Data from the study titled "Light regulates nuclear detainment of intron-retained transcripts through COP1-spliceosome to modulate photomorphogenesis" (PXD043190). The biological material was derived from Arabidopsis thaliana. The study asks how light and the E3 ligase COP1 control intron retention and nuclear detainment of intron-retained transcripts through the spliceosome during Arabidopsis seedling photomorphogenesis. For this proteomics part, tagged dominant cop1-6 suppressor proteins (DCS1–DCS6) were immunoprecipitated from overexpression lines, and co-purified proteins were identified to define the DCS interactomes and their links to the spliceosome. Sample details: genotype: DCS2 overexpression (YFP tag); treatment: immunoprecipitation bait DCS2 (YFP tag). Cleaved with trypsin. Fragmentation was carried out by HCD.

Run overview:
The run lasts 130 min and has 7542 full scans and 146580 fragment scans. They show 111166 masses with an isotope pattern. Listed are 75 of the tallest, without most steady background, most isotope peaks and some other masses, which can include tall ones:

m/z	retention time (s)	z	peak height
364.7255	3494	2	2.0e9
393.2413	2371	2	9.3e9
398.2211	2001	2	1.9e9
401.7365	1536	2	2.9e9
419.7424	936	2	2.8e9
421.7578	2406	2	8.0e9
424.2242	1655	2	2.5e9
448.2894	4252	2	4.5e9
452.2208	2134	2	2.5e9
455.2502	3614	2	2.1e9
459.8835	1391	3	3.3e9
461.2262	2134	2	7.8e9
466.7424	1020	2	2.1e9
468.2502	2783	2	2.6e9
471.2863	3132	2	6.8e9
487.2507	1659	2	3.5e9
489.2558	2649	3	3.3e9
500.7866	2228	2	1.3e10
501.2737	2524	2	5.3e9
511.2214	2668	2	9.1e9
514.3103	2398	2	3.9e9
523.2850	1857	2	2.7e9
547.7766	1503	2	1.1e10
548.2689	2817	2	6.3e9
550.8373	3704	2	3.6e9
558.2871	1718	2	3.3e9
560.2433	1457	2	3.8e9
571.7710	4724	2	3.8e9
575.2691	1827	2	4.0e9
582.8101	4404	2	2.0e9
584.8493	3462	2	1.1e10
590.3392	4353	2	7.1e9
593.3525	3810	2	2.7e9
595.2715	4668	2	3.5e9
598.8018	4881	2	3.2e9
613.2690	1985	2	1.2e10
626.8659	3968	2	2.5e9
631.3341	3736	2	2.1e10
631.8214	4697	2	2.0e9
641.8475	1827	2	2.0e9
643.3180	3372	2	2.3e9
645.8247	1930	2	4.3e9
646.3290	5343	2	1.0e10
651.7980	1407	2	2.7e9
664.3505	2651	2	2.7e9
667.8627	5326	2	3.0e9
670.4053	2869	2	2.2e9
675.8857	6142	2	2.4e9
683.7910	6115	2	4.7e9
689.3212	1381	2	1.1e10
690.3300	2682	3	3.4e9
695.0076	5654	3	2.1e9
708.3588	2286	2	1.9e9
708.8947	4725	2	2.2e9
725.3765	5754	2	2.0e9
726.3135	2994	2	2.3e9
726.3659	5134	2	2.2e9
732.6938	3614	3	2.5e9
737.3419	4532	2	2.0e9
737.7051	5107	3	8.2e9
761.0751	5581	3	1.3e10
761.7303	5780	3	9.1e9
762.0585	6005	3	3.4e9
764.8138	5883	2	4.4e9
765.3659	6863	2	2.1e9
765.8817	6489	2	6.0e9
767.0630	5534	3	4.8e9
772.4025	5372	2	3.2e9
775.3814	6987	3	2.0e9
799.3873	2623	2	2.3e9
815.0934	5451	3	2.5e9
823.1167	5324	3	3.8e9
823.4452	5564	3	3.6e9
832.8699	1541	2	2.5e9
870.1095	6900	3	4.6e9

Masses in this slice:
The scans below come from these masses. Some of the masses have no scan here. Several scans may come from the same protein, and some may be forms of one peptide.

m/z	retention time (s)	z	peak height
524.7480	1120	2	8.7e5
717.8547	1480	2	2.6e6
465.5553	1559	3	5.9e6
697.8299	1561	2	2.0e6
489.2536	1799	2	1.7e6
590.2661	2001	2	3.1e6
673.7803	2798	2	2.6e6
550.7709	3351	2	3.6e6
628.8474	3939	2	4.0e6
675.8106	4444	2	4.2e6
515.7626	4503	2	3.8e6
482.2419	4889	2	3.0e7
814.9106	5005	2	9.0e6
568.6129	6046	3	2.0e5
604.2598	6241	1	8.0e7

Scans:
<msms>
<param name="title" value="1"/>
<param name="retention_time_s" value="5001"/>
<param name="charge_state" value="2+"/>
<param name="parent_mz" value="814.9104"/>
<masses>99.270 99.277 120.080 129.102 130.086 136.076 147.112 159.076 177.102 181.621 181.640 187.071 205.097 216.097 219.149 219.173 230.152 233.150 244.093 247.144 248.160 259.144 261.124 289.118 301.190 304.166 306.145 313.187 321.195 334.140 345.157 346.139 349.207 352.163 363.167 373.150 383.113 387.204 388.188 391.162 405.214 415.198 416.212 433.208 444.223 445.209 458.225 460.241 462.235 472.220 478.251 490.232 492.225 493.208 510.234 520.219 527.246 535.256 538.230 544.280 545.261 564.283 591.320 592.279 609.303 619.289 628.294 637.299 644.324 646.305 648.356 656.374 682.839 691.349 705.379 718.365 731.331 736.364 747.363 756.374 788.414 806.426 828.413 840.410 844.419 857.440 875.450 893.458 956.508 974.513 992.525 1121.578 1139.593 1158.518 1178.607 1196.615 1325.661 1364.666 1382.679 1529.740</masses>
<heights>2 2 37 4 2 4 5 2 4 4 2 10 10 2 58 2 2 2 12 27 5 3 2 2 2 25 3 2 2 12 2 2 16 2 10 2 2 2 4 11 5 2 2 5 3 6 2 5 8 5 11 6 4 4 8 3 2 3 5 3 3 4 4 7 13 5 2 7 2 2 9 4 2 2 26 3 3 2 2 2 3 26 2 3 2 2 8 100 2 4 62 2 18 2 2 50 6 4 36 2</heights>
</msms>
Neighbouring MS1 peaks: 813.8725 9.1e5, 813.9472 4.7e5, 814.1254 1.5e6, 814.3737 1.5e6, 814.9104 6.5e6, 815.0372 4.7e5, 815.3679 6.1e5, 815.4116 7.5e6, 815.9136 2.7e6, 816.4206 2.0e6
Peak annotations:
mz,ion
120.080,imm(F)
129.102,y1-H2O
130.086,y1-NH3
147.112,y1
159.076,internal-TG
177.102,internal-FG-CO
187.071,internal-GE
205.097,internal-FG
216.097,internal-TGG
219.149,a2
230.152,y2-H2O
244.093,internal-GEG
247.144,b2
248.160,y2
304.166,b3
334.140,internal-FGE
349.207,y3
391.162,internal-FGEG
405.214,a4
415.198,b4-H2O
433.208,b4
460.241,y4-H2O
462.235,a5
472.220,b5-H2O
478.251,y4
490.232,b5
609.303,a6
619.289,b6-H2O
637.299,b6
648.356,y6
682.839,y14-H2O(2+)
705.379,y7
736.364,b7
756.374,y15-H2O(2+)
788.414,y8-H2O
806.426,y8
875.450,y9-H2O
893.458,y9
974.513,y10-H2O
992.525,y10
1121.578,y11-H2O
1139.593,y11
1178.607,y12-H2O
1196.615,y12
1325.661,y13
1364.666,y14-H2O
1382.679,y14
1529.740,y15
Peptide call: VFGEGFVSTGGLETTK
Conf.: 0.99

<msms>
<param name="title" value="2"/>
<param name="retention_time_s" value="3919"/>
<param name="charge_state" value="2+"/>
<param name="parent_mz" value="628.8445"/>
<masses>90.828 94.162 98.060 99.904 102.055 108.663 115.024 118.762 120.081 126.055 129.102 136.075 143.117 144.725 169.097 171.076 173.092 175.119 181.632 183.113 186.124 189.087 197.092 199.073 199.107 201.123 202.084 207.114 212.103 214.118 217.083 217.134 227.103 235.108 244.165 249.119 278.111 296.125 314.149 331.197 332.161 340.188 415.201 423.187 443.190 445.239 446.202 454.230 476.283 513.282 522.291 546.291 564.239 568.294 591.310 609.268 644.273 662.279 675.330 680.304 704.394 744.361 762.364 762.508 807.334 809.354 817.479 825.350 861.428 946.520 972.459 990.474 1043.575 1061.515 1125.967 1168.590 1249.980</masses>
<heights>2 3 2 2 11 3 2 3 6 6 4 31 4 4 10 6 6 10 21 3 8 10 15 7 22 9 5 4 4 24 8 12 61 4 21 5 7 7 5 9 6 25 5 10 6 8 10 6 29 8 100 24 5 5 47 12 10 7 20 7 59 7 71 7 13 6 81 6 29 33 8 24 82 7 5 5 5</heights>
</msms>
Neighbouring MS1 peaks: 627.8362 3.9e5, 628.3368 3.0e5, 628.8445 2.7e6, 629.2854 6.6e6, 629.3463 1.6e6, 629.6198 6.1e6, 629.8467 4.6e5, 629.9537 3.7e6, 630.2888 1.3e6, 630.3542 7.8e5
Peak annotations:
mz,ion
102.055,imm(E)
171.076,internal-ST-H2O
175.119,y1
186.124,a2
189.087,internal-ST
197.092,b2-NH3
199.107,internal-PE-CO
212.103,internal-NP
214.118,b2
227.103,internal-PE
340.188,internal-PEL
423.187,b4-NH3
454.230,internal-NPEL
476.283,y4
513.282,y9-H2O(2+)
522.291,y9(2+)
568.294,internal-PELID
591.310,y5
704.394,y6
817.479,y7
946.520,y8
1043.575,y9
Peptide call: VNPELIDSTIR
Conf.: 0.99
Probably co-isolated: ESPFSNYAEVSETNSPK, 3+, precursor 629.29. Ions: b2 217.083, y2 244.165, y3 331.197, y4 445.239, y5 546.291, b6 662.279, y6 675.330, y7 762.364, y8 861.428, y9 990.474, y10 1061.515

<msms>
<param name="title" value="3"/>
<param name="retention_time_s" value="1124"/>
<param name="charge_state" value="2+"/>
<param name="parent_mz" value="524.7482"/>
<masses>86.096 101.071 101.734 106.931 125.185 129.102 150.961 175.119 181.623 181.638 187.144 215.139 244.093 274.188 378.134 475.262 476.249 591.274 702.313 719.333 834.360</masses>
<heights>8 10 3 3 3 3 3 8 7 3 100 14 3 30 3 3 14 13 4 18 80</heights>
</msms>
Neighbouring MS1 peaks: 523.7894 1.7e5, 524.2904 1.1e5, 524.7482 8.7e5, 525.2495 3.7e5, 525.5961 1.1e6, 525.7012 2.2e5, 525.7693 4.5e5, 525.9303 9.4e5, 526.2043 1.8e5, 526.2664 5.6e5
Peak annotations:
mz,ion
86.096,imm(L/I)
101.071,imm(Q)
175.119,y1
187.144,a2
215.139,b2
244.093,internal-DQ
274.188,y2
476.249,y4
591.274,y5
702.313,y6-NH3
719.333,y6
834.360,y7
Peptide call: TIDQDSDVR
Conf.: 0.99

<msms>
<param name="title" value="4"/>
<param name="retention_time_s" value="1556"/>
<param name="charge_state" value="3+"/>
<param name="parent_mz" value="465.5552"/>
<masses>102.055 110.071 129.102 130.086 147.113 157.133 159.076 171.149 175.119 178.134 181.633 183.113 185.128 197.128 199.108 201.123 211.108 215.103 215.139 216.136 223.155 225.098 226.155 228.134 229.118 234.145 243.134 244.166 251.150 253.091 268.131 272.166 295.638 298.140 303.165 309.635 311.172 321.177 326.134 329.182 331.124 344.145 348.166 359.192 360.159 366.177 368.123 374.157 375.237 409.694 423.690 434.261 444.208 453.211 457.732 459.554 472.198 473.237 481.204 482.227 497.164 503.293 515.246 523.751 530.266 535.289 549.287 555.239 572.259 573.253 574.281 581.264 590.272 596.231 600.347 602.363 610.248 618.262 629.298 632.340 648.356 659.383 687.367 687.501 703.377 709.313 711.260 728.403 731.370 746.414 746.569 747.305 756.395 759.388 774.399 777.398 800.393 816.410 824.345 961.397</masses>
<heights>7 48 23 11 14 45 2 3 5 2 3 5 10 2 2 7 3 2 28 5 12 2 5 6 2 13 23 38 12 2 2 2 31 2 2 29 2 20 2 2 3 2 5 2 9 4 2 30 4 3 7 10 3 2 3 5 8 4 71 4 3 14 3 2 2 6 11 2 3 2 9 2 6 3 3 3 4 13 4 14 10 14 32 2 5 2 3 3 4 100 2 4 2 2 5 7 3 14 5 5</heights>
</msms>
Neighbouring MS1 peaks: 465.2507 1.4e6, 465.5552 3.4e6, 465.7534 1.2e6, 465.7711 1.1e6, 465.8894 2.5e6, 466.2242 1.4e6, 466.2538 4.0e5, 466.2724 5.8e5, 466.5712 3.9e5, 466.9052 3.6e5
Peak annotations:
mz,ion
102.055,imm(E)
110.071,imm(H)
129.102,y1-H2O
130.086,y1-NH3
147.113,y1
216.136,y2-H2O
223.155,a2
234.145,y2
251.150,b2
303.165,y3-H2O
309.635,b5(2+)
321.177,y3
344.145,internal-LDD
348.166,b3-H2O
366.177,b3
368.123,internal-DDH
374.157,b6(2+)
423.690,b7(2+)
434.261,y4
453.211,a4
457.732,y8(2+)
459.554,prec-H2O(3+)
472.198,b8-H2O(2+)
481.204,b4
497.164,internal-DDHE
515.246,y9(2+)
549.287,y5
572.259,b10-H2O(2+)
581.264,b10(2+)
590.272,a5
618.262,b5
629.298,y11(2+)
648.356,y6
747.305,b6
759.388,y7-H2O
777.398,y7
961.397,b8
Peptide call: HLDDHEVDISSK
Conf.: 0.99

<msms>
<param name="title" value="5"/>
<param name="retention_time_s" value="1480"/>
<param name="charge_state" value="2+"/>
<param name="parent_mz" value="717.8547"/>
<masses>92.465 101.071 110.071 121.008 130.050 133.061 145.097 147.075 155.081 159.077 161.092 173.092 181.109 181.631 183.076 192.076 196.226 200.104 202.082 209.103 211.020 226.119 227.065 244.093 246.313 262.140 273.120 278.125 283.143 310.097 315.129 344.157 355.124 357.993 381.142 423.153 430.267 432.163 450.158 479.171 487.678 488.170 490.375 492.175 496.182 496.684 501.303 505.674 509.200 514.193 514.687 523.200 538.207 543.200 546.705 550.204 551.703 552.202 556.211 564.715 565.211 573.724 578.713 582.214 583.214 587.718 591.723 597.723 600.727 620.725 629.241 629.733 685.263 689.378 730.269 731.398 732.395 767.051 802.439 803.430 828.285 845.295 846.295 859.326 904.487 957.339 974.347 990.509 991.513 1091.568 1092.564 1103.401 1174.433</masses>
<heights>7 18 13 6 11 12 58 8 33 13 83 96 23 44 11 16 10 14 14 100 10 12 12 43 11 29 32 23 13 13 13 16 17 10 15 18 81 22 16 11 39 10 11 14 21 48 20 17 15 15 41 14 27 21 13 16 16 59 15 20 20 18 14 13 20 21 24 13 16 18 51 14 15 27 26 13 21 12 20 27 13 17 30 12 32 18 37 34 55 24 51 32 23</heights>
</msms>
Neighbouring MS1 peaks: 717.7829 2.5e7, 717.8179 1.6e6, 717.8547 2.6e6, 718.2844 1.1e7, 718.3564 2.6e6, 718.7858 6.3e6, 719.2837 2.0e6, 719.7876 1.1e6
Peak annotations:
mz,ion
159.077,b2
273.120,b3
344.157,b4
430.267,y4
501.303,y5
731.398,y7
802.439,y8
990.509,y10
1091.568,y11
Peptide call: ASNATSTATEAPSVK
Conf.: 0.85

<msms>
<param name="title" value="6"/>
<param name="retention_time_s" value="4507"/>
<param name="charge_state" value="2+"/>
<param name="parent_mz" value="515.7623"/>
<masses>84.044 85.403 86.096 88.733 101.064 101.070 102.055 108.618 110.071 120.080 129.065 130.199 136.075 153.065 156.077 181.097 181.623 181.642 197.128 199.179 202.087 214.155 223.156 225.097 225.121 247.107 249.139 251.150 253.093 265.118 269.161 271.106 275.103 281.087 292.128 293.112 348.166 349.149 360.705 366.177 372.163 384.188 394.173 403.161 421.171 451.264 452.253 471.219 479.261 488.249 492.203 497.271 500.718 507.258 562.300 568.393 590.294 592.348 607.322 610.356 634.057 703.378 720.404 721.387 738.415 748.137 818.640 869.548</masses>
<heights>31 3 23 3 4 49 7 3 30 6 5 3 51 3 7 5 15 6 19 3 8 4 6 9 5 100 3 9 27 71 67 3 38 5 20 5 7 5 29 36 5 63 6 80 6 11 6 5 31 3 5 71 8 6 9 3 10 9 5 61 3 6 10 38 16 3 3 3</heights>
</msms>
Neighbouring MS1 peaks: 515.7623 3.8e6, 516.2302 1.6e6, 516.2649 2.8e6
Peak annotations:
mz,ion
84.044,imm(E-H2O)
86.096,imm(L/I)
101.070,imm(Q)
102.055,a1
110.071,imm(H)
136.075,imm(Y)
225.097,internal-DH-CO
249.139,y4(2+)
251.150,y2-H2O
253.093,internal-DH
265.118,a2
269.161,y2
275.103,b2-H2O
292.128,internal-YQ
293.112,b2
360.705,y6-H2O(2+)
366.177,y3-H2O
384.188,y3
403.161,b3-H2O
421.171,b3
479.261,y4-H2O
497.271,y4
592.348,y5-H2O
610.356,y5
720.404,y6-H2O
721.387,y6-NH3
738.415,y6
Peptide call: EYQIIDHL
Conf.: 0.99

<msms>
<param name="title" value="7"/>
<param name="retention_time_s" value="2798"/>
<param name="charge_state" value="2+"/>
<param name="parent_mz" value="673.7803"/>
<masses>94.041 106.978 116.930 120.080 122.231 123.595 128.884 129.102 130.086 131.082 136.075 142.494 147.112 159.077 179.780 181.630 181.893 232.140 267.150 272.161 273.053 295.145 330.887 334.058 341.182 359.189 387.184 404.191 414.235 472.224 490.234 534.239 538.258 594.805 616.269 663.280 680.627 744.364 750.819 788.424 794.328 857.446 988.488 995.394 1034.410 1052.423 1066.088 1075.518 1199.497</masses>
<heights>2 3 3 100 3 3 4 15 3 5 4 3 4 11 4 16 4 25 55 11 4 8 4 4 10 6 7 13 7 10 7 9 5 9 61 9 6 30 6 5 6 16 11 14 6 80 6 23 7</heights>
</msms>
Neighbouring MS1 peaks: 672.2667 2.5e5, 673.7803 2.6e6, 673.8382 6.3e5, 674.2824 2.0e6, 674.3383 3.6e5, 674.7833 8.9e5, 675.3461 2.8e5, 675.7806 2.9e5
Peak annotations:
mz,ion
120.080,imm(F)
129.102,y1-H2O
130.086,y1-NH3
147.112,y1
267.150,a2
295.145,b2
387.184,y3-H2O
534.239,y4
663.280,y5
794.328,y6
995.394,y9
1034.410,y10-H2O
1052.423,y10
1199.497,y11
Peptide call: FFGGGSMEEEEK
Conf.: 0.99

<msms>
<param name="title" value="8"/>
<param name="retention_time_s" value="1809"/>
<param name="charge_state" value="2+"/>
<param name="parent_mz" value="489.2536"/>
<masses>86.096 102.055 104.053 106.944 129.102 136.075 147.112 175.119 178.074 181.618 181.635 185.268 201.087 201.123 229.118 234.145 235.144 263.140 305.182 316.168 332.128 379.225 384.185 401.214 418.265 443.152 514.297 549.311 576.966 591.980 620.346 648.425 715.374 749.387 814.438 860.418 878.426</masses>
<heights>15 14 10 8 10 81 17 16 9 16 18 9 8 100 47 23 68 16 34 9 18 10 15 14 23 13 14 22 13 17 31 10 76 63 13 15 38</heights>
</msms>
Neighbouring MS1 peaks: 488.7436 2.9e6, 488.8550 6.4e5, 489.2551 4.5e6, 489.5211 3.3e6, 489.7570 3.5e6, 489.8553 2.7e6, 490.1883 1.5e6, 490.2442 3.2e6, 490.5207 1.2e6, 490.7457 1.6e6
Peak annotations:
mz,ion
86.096,imm(L/I)
102.055,imm(E)
104.053,imm(M)
129.102,y1-H2O
147.112,y1
201.087,internal-EA
201.123,a2
229.118,b2
234.145,y2
305.182,y3
316.168,internal-AML
332.128,internal-EAM
418.265,y4
549.311,y5
620.346,y6
749.387,y7
860.418,y8-H2O
878.426,y8
Peptide call: VEEAMLASK
Conf.: 0.99
Probably co-isolated: YVSNLPER, 2+, precursor 489.26. Ions: y1 175.119, b2 263.140, y3 401.214, y4 514.297, y6 715.374, y7 814.438

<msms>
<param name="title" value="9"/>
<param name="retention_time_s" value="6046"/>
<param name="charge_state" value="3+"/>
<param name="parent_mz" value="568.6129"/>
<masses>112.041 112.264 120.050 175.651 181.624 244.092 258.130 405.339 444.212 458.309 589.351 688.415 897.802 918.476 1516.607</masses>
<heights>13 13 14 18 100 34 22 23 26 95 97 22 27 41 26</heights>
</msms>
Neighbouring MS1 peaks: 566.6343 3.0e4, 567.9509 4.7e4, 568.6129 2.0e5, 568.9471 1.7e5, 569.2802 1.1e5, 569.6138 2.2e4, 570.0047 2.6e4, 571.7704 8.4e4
Peak annotations:
mz,ion
244.092,b2
444.212,b4
458.309,y4
589.351,y5
688.415,y6
918.476,y8
Peptide call: NEVTAGDVDDVMGILR
Conf.: 0.90

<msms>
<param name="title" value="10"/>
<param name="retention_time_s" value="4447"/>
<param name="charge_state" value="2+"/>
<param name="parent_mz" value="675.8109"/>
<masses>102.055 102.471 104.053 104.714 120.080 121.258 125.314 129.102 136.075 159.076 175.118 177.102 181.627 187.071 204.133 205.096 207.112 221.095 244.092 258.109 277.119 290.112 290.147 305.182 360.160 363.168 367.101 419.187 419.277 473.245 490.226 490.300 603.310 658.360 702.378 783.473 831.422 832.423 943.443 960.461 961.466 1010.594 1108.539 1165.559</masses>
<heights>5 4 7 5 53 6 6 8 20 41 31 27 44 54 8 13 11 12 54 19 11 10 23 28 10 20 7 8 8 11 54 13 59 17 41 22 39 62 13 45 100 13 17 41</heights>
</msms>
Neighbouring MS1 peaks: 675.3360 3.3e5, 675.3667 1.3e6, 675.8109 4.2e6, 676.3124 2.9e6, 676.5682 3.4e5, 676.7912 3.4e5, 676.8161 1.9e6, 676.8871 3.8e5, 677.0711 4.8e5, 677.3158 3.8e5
Peak annotations:
mz,ion
102.055,imm(E)
120.080,imm(F)
159.076,a2
175.118,y1
177.102,internal-GF-CO
187.071,b2
205.096,internal-GF
244.092,b3
277.119,internal-FE
290.147,y2
419.187,y3
490.226,y4
603.310,y5
702.378,y6
831.422,y7
943.443,y8-NH3
960.461,y8
Peptide call: DAGFEEVIAEDR
Conf.: 0.99

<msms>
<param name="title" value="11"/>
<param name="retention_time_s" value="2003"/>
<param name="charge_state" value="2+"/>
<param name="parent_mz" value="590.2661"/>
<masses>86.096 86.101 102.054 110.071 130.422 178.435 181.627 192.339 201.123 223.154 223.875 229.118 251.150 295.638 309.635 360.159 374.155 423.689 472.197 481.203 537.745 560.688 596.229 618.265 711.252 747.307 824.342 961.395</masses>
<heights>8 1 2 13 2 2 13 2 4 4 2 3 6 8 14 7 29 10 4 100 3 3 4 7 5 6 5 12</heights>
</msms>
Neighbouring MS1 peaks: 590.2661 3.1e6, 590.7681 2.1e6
Against scan 4, the neutral mass is about 215.13 Da lighter. Shared peaks include scan 4's b2, b4, b5, b5(2+), b6, b6(2+), b7(2+) and b8.
Peak annotations:
mz,ion
86.096,imm(L/I)
102.054,imm(E)
110.071,imm(H)
201.123,y2-H2O
223.154,a2
229.118,internal-LD
251.150,b2
309.635,b5(2+)
374.155,b6(2+)
423.689,b7(2+)
472.197,b8-H2O(2+)
481.203,b4
537.745,b9(2+)
618.265,b5
747.307,b6
961.395,b8
Peptide call: HLDDHEVDIS
Conf.: 0.99

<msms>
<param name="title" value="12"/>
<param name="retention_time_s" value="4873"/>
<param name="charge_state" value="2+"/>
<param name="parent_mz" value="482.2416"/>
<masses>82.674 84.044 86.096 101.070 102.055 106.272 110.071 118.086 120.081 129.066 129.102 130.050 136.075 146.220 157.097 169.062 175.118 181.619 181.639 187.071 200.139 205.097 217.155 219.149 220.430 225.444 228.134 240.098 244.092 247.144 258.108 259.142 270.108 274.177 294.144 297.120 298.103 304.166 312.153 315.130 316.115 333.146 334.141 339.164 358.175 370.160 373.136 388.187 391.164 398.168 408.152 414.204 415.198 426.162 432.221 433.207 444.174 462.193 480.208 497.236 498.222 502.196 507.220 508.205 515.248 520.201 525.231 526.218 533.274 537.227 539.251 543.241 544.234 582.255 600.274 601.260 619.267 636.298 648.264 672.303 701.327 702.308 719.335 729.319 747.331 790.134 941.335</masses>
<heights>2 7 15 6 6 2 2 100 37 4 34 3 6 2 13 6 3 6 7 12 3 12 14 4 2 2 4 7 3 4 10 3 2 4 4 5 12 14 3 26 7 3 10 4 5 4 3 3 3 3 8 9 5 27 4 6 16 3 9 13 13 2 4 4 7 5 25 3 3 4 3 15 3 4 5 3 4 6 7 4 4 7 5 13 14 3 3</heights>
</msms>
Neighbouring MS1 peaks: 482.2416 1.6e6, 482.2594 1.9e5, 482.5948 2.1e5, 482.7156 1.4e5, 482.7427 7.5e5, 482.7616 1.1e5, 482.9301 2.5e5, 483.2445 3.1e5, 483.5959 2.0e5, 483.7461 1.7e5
Peak annotations:
mz,ion
84.044,imm(E-H2O)
101.070,imm(Q)
102.055,a1
118.086,y1
120.081,imm(F)
129.102,internal-GV-CO
157.097,internal-GV
169.062,b2-H2O
187.071,b2
200.139,internal-QV-CO
205.097,internal-FG
217.155,y2
219.149,internal-VF-CO
228.134,internal-QV
240.098,internal-EQ-H2O
247.144,internal-VF
258.108,internal-EQ
274.177,y3
297.120,internal-GEQ-H2O
298.103,b3-H2O
304.166,internal-VFG
315.130,internal-GEQ
316.115,b3
426.162,b4-H2O
432.221,internal-QVFG
444.174,b4
515.248,a5
525.231,b5-H2O
526.218,b5-NH3
543.241,b5
672.303,b6-H2O
719.335,a7
729.319,b7-H2O
747.331,b7
Peptide call: EGEQVFGVV
Conf.: 0.99

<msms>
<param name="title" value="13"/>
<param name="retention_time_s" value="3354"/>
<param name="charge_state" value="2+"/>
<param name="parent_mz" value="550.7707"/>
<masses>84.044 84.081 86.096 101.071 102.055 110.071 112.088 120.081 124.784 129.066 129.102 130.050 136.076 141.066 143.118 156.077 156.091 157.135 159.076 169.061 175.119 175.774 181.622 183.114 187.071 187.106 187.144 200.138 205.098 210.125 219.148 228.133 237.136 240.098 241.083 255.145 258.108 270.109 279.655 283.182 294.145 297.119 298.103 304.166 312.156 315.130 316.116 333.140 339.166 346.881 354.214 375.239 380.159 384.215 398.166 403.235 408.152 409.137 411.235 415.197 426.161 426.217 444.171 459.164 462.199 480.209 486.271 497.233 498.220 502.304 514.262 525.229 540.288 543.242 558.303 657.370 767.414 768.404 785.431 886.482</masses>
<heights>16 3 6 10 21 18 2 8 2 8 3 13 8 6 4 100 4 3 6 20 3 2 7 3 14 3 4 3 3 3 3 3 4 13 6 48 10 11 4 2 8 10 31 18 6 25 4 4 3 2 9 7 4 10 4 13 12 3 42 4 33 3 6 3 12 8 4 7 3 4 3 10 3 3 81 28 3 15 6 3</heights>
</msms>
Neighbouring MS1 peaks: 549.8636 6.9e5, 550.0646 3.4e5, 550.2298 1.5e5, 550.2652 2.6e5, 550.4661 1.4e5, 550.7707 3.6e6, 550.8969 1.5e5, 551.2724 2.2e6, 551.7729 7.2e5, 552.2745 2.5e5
Compared with scan 12, the neutral mass is about 137.06 Da heavier. The peaks in common include scan 12's b2, b3, b4 and b5. Moved by the same mass: scan 12's y1 to 255.145 (y2 here), y2 to 354.214 (y3 here), y3 to 411.235 (y4 here).
Peak annotations:
mz,ion
84.044,imm(E-H2O)
101.071,imm(Q)
102.055,a1
110.071,imm(H)
120.081,imm(F)
156.077,y1
159.076,a2
169.061,b2-H2O
187.071,b2
200.138,internal-QV-CO
205.098,internal-FG
228.133,internal-QV
237.136,y2-H2O
240.098,internal-EQ-H2O
255.145,y2
258.108,internal-EQ
279.655,y5(2+)
297.119,internal-GEQ-H2O
298.103,b3-H2O
304.166,internal-VFG
315.130,internal-GEQ
316.116,b3
354.214,y3
403.235,internal-VFGV
411.235,y4
426.161,b4-H2O
444.171,b4
525.229,b5-H2O
543.242,b5
558.303,y5
657.370,y6
768.404,y7-NH3
785.431,y7
Peptide call: EGEQVFGVVH
Conf.: 0.99

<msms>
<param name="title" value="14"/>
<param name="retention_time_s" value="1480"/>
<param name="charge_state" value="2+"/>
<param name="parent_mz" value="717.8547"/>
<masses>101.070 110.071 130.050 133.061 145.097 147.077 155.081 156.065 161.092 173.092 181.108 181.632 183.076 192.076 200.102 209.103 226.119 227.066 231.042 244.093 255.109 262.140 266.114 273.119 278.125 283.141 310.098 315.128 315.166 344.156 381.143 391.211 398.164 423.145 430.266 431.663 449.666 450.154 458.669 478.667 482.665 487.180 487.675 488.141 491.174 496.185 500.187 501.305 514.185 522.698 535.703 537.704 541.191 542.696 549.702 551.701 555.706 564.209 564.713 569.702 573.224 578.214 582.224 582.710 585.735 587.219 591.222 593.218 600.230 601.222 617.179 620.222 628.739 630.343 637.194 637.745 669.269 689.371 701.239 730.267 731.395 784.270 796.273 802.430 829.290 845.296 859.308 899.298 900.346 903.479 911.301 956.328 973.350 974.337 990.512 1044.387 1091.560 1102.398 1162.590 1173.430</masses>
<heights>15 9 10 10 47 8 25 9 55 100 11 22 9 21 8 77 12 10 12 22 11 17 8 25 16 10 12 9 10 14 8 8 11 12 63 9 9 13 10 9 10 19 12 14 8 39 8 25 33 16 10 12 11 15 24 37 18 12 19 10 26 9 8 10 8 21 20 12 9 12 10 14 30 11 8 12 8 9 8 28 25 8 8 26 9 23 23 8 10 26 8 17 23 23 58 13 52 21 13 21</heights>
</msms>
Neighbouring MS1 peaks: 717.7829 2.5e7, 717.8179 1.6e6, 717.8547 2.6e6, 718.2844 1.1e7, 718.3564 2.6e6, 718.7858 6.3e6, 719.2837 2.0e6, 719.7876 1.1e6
The same precursor as scan 5 and at about the same time. Recurring here: that scan's b3, b4, y4, y5, y7, y8, y10 and y11.
Peak annotations:
mz,ion
255.109,b3-H2O
273.119,b3
344.156,b4
430.266,y4
501.305,y5
630.343,y6
731.395,y7
802.430,y8
903.479,y9
990.512,y10
1091.560,y11
1162.590,y12
Peptide call: ASNATSTATEAPSVK
Conf.: 0.99

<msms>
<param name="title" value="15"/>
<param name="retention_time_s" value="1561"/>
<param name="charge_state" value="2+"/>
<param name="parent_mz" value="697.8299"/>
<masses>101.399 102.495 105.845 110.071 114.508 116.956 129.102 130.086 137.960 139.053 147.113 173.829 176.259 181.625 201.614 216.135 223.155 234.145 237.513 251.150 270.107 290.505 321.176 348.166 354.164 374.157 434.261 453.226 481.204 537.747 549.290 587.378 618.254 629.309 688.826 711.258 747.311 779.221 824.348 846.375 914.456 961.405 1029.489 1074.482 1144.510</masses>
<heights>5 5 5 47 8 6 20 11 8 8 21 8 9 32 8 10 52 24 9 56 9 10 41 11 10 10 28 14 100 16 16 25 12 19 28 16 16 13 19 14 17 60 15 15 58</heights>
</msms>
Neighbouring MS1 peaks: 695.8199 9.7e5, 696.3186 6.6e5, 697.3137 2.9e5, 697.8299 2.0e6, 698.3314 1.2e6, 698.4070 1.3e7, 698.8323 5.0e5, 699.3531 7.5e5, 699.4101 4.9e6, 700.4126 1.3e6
The same neutral mass as scan 4, at another charge and at about the same time. The peaks in common include that scan's b6(2+), b8, y1, y2, y3, y4, y5 and y11(2+).
Peak annotations:
mz,ion
110.071,imm(H)
129.102,y1-H2O
130.086,y1-NH3
147.113,y1
216.135,y2-H2O
223.155,a2
234.145,y2
251.150,b2
321.176,y3
348.166,b3-H2O
374.157,b6(2+)
434.261,y4
481.204,b4
537.747,b9(2+)
549.290,y5
629.309,y11(2+)
688.826,prec-H2O(2+)
747.311,b6
846.375,b7
914.456,y8
961.405,b8
1029.489,y9
1074.482,b9
1144.510,y10
Peptide call: HLDDHEVDISSK
Conf.: 0.99

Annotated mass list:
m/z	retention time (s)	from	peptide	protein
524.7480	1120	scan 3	TIDQDSDVR	CTEXP
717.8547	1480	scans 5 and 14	ASNATSTATEAPSVK	CTEXP
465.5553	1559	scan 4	HLDDHEVDISSK	ERDJ3B
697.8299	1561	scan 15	HLDDHEVDISSK	ERDJ3B
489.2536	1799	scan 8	VEEAMLASK	WEB1
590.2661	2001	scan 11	HLDDHEVDIS	ERDJ3B
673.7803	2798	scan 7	FFGGGSMEEEEK	ERDJ3B
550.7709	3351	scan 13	EGEQVFGVVH	RPS14A (or a close relative)
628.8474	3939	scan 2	VNPELIDSTIR	WEB1
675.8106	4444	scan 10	DAGFEEVIAEDR	NMT3
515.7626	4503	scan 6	EYQIIDHL	RPS2B (or a close relative)
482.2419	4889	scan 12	EGEQVFGVV	RPS14A (or a close relative)
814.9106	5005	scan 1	VFGEGFVSTGGLETTK	NMT3
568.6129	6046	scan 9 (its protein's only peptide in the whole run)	NEVTAGDVDDVMGILR	Uncharacterized protein (A0A178V5M3) (rests on one peptide)
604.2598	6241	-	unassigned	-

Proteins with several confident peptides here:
- Scans 1 and 10: 2 peptides of Phosphoethanolamine N-methyltransferase 3 (NMT3, Q9C6B9). These scans cover residues 256-271 and 419-430 of its 490 residues.
- Scans 2 and 8: 2 peptides of Protein WEAK CHLOROPLAST MOVEMENT UNDER BLUE LIGHT 1 (WEB1, O48724). These scans cover residues 21-31 and 329-337 of its 807 residues.
- Scans 3, 5 and 14: 2 peptides of Kinase family with ARM repeat domain-containing protein (CTEXP, F4II29). These scans cover residues 531-539 and 613-627 of its 798 residues.
- Scans 4, 7, 11 and 15: 3 peptides of DnaJ protein ERDJ3B (ERDJ3B, Q9LZK5). These scans cover residues 120-131 and 283-294 of its 346 residues.
- Scans 12 and 13: 2 peptides of Small ribosomal subunit protein uS11z (RPS14A, Q9SIH0). These scans cover residues 22-31 of its 150 residues. Each could also come from a close relative.